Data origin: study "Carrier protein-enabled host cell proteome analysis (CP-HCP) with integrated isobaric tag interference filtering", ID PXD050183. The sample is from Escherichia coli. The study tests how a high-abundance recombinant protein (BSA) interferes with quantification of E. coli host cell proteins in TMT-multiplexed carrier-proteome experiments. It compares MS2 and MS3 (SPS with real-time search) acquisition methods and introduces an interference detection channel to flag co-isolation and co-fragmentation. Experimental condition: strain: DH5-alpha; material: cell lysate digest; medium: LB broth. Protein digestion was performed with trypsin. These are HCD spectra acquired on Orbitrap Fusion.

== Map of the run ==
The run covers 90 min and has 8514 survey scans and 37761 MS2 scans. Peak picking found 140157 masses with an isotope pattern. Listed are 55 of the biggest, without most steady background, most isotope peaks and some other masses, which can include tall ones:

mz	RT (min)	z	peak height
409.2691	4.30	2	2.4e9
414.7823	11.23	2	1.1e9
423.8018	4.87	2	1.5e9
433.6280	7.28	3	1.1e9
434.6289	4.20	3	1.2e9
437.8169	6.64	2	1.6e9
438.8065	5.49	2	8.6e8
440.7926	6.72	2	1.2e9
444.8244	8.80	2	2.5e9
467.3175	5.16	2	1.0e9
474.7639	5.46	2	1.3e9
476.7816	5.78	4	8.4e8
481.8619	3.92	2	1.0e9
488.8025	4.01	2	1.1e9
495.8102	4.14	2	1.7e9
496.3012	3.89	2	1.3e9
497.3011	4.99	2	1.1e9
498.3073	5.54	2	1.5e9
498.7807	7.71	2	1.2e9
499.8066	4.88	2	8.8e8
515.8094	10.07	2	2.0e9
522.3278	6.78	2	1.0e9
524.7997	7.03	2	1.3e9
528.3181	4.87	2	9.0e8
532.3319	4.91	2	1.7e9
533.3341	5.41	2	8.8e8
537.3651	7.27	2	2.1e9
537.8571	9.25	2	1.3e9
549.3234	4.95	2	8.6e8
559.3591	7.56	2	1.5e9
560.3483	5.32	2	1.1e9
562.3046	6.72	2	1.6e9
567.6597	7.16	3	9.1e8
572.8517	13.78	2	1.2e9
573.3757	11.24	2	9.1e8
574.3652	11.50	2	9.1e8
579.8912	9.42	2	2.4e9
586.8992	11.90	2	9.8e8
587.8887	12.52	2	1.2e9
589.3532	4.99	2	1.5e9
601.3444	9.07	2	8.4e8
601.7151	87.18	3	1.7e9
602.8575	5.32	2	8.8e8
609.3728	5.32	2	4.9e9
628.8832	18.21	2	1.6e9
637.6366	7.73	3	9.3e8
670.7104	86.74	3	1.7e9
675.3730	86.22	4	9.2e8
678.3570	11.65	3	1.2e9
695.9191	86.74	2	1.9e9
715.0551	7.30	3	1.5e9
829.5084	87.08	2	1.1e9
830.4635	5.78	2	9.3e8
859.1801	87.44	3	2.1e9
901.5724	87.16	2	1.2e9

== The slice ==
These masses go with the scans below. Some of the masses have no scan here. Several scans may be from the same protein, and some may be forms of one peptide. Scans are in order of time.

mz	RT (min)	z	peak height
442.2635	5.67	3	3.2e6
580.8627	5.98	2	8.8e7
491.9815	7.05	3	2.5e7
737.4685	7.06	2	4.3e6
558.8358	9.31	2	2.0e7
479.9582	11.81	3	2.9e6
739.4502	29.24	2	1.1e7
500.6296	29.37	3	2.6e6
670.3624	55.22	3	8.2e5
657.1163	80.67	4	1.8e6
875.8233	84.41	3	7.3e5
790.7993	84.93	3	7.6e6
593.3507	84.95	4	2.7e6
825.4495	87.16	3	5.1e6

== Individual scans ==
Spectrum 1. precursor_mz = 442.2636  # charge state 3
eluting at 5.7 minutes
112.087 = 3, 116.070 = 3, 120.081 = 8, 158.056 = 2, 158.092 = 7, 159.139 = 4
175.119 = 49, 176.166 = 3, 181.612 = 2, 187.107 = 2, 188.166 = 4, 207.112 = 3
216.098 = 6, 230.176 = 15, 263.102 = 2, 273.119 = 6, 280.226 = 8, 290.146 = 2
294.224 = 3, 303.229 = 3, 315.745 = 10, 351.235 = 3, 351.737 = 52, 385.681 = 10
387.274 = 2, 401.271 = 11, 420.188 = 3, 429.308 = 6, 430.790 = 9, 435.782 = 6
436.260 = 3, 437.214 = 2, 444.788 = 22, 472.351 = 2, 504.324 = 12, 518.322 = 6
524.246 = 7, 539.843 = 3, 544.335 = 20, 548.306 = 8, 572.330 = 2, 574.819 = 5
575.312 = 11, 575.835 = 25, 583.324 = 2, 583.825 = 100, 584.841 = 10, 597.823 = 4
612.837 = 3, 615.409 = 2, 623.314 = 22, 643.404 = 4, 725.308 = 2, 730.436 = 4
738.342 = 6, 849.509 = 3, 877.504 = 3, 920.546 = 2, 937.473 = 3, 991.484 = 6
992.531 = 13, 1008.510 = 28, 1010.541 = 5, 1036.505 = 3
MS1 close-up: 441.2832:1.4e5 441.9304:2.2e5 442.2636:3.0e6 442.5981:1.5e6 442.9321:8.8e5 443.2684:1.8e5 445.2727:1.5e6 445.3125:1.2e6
Peak labels: {"175.119": "y1+", "290.146": "y2+", "437.214": "y3+", "524.246": "y4+", "623.314": "y5+", "738.342": "y6+", "518.322": "b5++", "575.835": "b6++", "158.092": "y1-NH3+", "273.119": "y2-NH3+", "420.188": "y3-NH3+", "436.260": "parent-H2O+++", "112.087": "immonium R-NH3", "120.081": "immonium F"}
Leading candidate: (tmt)-K(tmt)DVSFDR (prob. 0.99)

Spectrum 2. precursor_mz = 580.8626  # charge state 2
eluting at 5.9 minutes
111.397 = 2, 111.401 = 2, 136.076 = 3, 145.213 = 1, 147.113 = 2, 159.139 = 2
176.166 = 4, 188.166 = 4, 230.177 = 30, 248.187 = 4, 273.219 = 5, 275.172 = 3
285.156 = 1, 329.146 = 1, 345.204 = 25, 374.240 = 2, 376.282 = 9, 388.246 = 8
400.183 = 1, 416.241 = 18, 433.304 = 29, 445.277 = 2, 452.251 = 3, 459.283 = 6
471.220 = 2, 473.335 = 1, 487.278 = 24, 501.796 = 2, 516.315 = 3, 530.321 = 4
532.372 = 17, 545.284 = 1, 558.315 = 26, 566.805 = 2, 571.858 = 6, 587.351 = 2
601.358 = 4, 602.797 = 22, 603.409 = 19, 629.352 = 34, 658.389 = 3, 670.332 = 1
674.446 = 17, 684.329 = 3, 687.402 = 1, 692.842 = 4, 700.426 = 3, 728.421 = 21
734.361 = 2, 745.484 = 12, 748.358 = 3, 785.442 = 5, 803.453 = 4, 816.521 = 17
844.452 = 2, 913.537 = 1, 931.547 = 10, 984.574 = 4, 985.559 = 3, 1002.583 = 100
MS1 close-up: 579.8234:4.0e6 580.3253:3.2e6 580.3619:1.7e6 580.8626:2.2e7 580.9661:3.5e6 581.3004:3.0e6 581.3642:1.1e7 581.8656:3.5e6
Peak labels: {"376.282": "y1+", "433.304": "y2+", "532.372": "y3+", "603.409": "y4+", "674.446": "y5+", "745.484": "y6+", "816.521": "y7+", "345.204": "b1+", "416.241": "b2+", "487.278": "b3+", "558.315": "b4+", "629.352": "b5+", "728.421": "b6+", "785.442": "b7+", "388.246": "a2+", "459.283": "a3+", "530.321": "a4+", "601.358": "a5+", "700.426": "a6+", "571.858": "parent-H2O++"}
Leading candidate: (tmt)-DAAAAVGK(tmt) (prob. 0.99)

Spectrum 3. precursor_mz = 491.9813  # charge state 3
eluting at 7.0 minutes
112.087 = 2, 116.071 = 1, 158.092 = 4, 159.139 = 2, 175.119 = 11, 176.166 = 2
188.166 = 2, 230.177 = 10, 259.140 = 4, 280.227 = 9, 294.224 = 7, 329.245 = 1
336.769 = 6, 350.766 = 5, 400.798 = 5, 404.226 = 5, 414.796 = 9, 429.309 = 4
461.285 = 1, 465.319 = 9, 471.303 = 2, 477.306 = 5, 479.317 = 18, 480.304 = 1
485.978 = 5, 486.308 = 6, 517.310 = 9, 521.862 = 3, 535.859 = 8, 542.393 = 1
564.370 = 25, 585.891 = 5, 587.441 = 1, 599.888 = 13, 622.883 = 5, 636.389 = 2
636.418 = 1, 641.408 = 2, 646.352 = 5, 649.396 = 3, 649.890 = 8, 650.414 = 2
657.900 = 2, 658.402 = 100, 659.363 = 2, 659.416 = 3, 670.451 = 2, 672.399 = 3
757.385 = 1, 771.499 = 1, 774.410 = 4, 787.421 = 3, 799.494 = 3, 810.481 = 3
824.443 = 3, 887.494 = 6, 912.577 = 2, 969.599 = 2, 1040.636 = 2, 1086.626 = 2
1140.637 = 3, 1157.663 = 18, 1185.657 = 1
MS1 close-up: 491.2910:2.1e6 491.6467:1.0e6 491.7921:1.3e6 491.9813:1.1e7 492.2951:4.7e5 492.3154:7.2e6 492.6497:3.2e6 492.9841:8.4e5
Peak labels: {"175.119": "y1+", "404.226": "y4+", "517.310": "y5+", "646.352": "y6+", "774.410": "y7+", "887.494": "y8+", "587.441": "b1+", "294.224": "b1++", "350.766": "b2++", "414.796": "b3++", "479.317": "b4++", "535.859": "b5++", "564.370": "b6++", "599.888": "b7++", "650.414": "b8++", "158.092": "y1-NH3+", "259.140": "y2-NH3+", "757.385": "y7-NH3+", "641.408": "b8-H2O++", "485.978": "parent-H2O+++", "486.308": "parent-NH3+++", "112.087": "immonium R-NH3"}
Leading candidate: (tmt)-K(tmt)LQELGATR (prob. 0.99)

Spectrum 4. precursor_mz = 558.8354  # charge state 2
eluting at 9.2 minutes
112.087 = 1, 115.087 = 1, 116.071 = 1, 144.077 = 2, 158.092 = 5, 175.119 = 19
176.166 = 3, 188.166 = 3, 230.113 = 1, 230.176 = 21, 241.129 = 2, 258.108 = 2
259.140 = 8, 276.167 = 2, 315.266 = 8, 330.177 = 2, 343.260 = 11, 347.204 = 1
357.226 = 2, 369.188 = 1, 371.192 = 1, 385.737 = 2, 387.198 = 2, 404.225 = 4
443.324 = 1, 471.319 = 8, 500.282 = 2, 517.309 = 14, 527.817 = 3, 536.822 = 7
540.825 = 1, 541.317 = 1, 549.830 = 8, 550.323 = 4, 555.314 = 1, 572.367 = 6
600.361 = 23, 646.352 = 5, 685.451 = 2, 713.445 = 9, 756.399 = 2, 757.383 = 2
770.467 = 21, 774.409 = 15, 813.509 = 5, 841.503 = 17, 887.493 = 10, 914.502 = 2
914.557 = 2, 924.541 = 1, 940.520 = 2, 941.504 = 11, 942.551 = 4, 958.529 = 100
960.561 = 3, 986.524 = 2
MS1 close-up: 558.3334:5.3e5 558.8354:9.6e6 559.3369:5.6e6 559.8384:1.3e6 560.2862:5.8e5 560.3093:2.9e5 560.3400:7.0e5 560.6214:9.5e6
Relative to scan 3, this peptide measures about 357.27 Da lighter. The peaks in common include scan 3's y1+, y4+, y5+, y6+ and y7+.
Peak labels: {"175.119": "y1+", "276.167": "y2+", "347.204": "y3+", "404.225": "y4+", "517.309": "y5+", "646.352": "y6+", "774.409": "y7+", "343.260": "b1+", "471.319": "b2+", "600.361": "b3+", "713.445": "b4+", "770.467": "b5+", "841.503": "b6+", "942.551": "b7+", "158.092": "y1-NH3+", "259.140": "y2-NH3+", "330.177": "y3-NH3+", "387.198": "y4-NH3+", "500.282": "y5-NH3+", "756.399": "y7-H2O+", "757.383": "y7-NH3+", "924.541": "b7-H2O+", "315.266": "a1+", "443.324": "a2+", "572.367": "a3+", "685.451": "a4+", "813.509": "a6+", "914.557": "a7+", "549.830": "parent-H2O++", "550.323": "parent-NH3++", "230.113": "internal-GAT", "258.108": "internal-QE", "371.192": "internal-QEL", "112.087": "immonium R-NH3"}
Leading candidate: (tmt)-LQELGATR (prob. 0.99)

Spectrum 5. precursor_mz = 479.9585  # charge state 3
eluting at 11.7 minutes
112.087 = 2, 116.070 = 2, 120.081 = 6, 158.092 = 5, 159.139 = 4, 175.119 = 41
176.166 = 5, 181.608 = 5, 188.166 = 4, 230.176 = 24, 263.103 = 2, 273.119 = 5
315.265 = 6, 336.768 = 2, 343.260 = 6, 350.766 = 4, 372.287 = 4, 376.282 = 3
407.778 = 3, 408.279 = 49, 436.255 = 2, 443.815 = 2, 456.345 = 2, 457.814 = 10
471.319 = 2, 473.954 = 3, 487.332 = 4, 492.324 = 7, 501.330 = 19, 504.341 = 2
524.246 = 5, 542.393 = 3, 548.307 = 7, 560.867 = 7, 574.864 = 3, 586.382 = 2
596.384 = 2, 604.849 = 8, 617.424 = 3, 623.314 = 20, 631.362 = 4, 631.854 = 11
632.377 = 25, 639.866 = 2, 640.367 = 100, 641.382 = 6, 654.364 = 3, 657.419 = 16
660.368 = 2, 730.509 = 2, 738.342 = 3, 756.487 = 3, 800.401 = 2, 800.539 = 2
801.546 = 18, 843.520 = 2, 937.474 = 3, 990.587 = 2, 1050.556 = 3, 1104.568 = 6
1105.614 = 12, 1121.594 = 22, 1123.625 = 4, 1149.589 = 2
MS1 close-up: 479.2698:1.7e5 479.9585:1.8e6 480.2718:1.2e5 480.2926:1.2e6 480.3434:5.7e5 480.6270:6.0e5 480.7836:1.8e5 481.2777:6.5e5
Compared with scan 1, the neutral mass is about 113.08 Da heavier. Recurring here: that scan's y1+, y4+, y5+ and y6+. Moved by the same mass, divided by the ion's charge: scan 1's b5++ to 574.864 (b6++ here), b6++ to 632.377 (b7++ here).
Peak labels: {"175.119": "y1+", "524.246": "y4+", "623.314": "y5+", "738.342": "y6+", "548.307": "y7++", "343.260": "b1+", "350.766": "b2++", "408.279": "b3++", "457.814": "b4++", "501.330": "b5++", "574.864": "b6++", "632.377": "b7++", "158.092": "y1-NH3+", "273.119": "y2-NH3+", "492.324": "b5-H2O++", "315.265": "a1+", "473.954": "parent-H2O+++", "112.087": "immonium R-NH3", "120.081": "immonium F"}
Leading candidate: (tmt)-IK(tmt)DVSFDR (prob. 0.99)

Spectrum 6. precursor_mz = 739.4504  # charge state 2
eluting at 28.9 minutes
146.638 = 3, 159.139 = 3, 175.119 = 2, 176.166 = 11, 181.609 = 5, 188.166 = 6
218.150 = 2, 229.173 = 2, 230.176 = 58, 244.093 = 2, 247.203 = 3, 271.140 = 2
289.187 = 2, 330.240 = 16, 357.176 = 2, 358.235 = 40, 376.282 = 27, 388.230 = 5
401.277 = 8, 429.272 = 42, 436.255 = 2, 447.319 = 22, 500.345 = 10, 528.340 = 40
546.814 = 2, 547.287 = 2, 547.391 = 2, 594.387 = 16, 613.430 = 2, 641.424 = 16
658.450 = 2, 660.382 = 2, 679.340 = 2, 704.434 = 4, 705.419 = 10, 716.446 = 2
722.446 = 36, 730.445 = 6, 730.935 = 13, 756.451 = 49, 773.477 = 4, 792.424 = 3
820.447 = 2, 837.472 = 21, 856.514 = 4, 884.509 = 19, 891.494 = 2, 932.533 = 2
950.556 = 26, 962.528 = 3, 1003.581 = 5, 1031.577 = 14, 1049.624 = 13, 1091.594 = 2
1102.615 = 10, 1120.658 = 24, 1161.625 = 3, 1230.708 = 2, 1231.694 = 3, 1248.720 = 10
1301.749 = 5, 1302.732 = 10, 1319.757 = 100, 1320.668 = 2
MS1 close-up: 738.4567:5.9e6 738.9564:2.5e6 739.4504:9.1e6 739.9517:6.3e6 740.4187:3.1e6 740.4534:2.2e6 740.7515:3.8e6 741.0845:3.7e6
Peak labels: {"376.282": "y1+", "447.319": "y2+", "594.387": "y3+", "722.446": "y4+", "837.472": "y5+", "950.556": "y6+", "1049.624": "y7+", "1120.658": "y8+", "358.235": "b1+", "429.272": "b2+", "528.340": "b3+", "641.424": "b4+", "756.451": "b5+", "884.509": "b6+", "1031.577": "b7+", "1102.615": "b8+", "704.434": "y4-H2O+", "705.419": "y4-NH3+", "820.447": "y5-NH3+", "932.533": "y6-H2O+", "330.240": "a1+", "401.277": "a2+", "500.345": "a3+", "613.430": "a4+", "856.514": "a6+", "1003.581": "a7+", "730.445": "parent-H2O++", "730.935": "parent-NH3++", "244.093": "internal-DQ"}
Leading candidate: (tmt)-QAVLDQFAK(tmt) (prob. 0.99)

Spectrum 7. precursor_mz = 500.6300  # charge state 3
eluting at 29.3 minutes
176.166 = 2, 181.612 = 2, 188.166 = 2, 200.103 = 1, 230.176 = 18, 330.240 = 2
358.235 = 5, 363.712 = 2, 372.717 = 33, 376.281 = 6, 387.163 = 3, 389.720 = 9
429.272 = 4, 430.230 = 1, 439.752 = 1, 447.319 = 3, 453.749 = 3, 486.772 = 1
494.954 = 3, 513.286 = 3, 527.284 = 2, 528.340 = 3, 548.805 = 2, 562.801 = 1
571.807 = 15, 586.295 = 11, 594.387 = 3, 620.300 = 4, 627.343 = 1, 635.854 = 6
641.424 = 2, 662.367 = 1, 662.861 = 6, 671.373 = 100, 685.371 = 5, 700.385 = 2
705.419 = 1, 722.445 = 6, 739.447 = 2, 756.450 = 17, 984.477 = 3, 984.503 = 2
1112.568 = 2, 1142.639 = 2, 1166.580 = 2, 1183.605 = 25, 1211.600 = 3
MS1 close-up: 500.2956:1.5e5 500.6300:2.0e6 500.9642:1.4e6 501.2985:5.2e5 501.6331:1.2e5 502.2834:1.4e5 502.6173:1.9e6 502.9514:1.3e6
Peak labels: {"376.281": "y1+", "447.319": "y2+", "594.387": "y3+", "722.445": "y4+", "430.230": "y5++", "486.772": "y6++", "1142.639": "y8+", "358.235": "b1+", "429.272": "b2+", "528.340": "b3+", "641.424": "b4+", "705.419": "y4-NH3+", "330.240": "a1+", "494.954": "parent-NH3+++"}
Leading candidate: (tmt)-QAVLDQFAK(tmt) with a sodium ion in place of a proton (+21.982 Da); the site is not settled (prob. 0.40)

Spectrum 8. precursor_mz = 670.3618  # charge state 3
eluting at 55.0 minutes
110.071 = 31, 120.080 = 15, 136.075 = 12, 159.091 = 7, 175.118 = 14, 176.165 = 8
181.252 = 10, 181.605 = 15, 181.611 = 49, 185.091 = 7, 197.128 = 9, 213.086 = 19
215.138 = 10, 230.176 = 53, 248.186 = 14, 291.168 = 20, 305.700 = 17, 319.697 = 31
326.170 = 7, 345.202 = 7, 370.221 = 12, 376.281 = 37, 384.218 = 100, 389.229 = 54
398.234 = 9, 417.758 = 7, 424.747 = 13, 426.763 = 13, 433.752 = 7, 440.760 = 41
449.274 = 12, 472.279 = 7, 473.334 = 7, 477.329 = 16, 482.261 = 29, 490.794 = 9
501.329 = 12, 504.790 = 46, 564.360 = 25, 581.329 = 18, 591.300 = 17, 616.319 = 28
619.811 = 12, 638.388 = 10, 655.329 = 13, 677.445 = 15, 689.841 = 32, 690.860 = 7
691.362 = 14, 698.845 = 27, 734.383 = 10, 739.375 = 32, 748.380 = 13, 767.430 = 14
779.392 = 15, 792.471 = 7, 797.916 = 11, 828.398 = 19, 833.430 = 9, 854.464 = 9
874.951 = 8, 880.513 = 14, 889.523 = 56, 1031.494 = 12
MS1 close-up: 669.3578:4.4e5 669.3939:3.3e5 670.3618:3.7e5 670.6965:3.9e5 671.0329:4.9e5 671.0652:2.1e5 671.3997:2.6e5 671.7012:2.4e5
Peak labels: {"175.118": "y1+", "616.319": "y5+", "828.398": "y7+", "345.202": "b1+", "482.261": "b2+", "581.329": "b3+", "291.168": "b3++", "398.234": "b5++", "433.752": "b6++", "389.229": "b5-H2O++", "424.747": "b6-H2O++", "110.071": "immonium H", "159.091": "immonium W"}
Leading candidate: (tmt)-DHVLTALTTPDWTPGR (prob. 0.99)

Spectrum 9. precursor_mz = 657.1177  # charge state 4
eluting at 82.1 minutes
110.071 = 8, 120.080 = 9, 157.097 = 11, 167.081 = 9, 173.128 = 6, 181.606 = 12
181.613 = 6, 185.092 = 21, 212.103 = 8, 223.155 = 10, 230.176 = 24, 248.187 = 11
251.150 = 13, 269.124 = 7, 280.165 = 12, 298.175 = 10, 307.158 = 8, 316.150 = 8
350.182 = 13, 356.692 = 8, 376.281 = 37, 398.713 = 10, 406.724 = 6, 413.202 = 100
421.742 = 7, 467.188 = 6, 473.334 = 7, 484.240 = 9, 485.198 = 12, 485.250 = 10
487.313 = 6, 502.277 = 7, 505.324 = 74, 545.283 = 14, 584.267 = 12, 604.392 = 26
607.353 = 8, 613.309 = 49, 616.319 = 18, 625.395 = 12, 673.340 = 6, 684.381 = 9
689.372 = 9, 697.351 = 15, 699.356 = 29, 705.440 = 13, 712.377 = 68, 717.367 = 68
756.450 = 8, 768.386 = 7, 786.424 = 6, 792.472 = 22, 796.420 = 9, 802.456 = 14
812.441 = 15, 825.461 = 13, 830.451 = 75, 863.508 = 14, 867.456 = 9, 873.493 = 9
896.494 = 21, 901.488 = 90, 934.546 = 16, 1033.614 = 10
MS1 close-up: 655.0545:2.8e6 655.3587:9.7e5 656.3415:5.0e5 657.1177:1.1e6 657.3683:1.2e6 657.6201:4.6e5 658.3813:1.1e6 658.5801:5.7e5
Peak labels: {"376.281": "y1+", "505.324": "y2+", "604.392": "y3+", "705.440": "y4+", "792.472": "y5+", "863.508": "y6+", "934.546": "y7+", "1033.614": "y8+", "251.150": "b2+", "485.250": "b4+", "613.309": "b5+", "307.158": "b5++", "712.377": "b6+", "356.692": "b6++", "825.461": "b7+", "896.494": "b8+", "487.313": "y2-H2O+", "223.155": "a2+", "684.381": "a6+", "269.124": "internal-PNG", "316.150": "internal-SEV", "485.198": "internal-PNGSE", "584.267": "internal-PNGSEV", "110.071": "immonium H"}
Leading candidate: HIYAQVIAPNGSEVLVAASTVEK(tmt) (prob. 0.99)

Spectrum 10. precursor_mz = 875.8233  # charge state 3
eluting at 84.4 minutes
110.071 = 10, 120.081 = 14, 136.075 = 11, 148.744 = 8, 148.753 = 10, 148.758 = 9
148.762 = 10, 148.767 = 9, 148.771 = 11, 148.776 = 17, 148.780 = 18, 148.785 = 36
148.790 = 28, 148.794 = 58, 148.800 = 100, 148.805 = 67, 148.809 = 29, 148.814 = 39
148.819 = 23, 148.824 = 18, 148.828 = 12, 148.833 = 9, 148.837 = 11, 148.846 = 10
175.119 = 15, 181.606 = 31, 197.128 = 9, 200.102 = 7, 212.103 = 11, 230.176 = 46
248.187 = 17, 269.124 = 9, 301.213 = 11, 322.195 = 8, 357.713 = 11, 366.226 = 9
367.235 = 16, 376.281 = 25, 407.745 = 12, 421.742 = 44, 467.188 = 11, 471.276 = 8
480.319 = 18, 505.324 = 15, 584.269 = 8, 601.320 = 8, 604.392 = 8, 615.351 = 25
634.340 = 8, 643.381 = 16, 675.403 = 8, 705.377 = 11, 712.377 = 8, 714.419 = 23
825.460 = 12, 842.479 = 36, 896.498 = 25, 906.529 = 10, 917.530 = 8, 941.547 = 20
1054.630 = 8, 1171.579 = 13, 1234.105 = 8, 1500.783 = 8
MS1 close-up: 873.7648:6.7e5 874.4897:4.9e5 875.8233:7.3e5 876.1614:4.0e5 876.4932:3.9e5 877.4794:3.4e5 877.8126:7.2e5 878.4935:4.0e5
Peak labels: {"376.281": "y1+", "505.324": "y2+", "604.392": "y3+", "712.377": "b6+", "825.460": "b7+", "896.498": "b8+", "917.530": "y7-NH3+", "110.071": "immonium H", "136.075": "immonium Y"}
Leading candidate: HIYAQVIAPNGSEVLVAASTVEK(tmt) (prob. 0.50)

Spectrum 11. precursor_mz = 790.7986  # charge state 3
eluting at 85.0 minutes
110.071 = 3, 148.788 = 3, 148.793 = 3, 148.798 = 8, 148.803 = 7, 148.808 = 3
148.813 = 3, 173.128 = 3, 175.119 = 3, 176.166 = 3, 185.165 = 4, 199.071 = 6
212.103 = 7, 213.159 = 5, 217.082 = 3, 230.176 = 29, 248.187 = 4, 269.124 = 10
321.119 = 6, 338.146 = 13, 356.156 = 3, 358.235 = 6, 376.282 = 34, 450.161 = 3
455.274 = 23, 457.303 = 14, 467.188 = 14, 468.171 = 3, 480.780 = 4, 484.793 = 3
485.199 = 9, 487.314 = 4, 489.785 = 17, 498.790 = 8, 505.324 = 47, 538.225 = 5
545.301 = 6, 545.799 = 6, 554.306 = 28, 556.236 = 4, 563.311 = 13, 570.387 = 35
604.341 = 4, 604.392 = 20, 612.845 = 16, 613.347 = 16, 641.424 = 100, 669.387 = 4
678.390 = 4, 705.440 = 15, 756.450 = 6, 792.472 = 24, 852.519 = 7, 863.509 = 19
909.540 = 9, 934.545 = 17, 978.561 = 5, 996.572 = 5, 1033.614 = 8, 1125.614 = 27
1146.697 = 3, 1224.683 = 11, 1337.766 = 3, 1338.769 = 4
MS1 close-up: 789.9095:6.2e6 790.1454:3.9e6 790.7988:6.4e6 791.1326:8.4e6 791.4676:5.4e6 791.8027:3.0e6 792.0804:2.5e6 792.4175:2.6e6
Relative to scan 9, the neutral mass is about 255.07 Da lighter. The peaks in common include that scan's y1+, y2+, y3+, y4+, y5+, y6+, y7+ and y8+. Shifted by that mass: scan 9's b5+ to 358.235 (b1+ here), b6+ to 457.303 (b2+ here), b7+ to 570.387 (b3+ here), b8+ to 641.424 (b4+ here).
Peak labels: {"376.282": "y1+", "505.324": "y2+", "604.392": "y3+", "705.440": "y4+", "792.472": "y5+", "863.509": "y6+", "934.545": "y7+", "1033.614": "y8+", "1146.697": "y9+", "358.235": "b1+", "457.303": "b2+", "570.387": "b3+", "641.424": "b4+", "852.519": "b6+", "909.540": "b7+", "996.572": "b8+", "1125.614": "b9+", "1224.683": "b10+", "1337.766": "b11+", "487.314": "y2-H2O+", "978.561": "b8-H2O+", "185.165": "internal-VI-CO", "199.071": "internal-SE-H2O", "212.103": "internal-PN", "213.159": "internal-VI", "217.082": "internal-SE", "269.124": "internal-PNG", "356.156": "internal-PNGS", "485.199": "internal-PNGSE", "1338.769": "b11+ 13C"}
Leading candidate: (tmt)-QVIAPNGSEVLVAASTVEK(tmt) (prob. 0.99)

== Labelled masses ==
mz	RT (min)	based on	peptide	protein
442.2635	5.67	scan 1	(tmt)-K(tmt)DVSFDR	rplR
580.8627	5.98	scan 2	(tmt)-DAAAAVGK(tmt)	rplR
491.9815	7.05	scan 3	(tmt)-K(tmt)LQELGATR	rplR
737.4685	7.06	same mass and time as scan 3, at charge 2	(tmt)-K(tmt)LQELGATR	rplR
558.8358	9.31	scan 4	(tmt)-LQELGATR	rplR
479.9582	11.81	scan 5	(tmt)-IK(tmt)DVSFDR	rplR
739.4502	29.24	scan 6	(tmt)-QAVLDQFAK(tmt)	ygiN
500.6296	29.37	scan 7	(tmt)-QAVLDQFAK(tmt) + a sodium ion in place of a proton (+21.982 Da) (site open) (only a guess)	ygiN, if the peptide is right
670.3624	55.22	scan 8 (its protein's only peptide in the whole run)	(tmt)-DHVLTALTTPDWTPGR	rimJ (rests on one peptide)
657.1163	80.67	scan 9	HIYAQVIAPNGSEVLVAASTVEK(tmt)	rplR
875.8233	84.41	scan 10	HIYAQVIAPNGSEVLVAASTVEK(tmt) (only a guess)	rplR, if the peptide is right
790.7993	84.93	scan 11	(tmt)-QVIAPNGSEVLVAASTVEK(tmt)	rplR
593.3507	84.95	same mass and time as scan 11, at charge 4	(tmt)-QVIAPNGSEVLVAASTVEK(tmt)	rplR
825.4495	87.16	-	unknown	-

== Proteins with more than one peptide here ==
- Scans 1, 2, 3, 4, 5, 9 and 11: 7 peptides of Large ribosomal subunit protein uL18 (rplR, P0C020). These scans cover residues 17-25, 34-56, 69-76 and 87-94 of its 117 residues. Scan 10 may belong here too.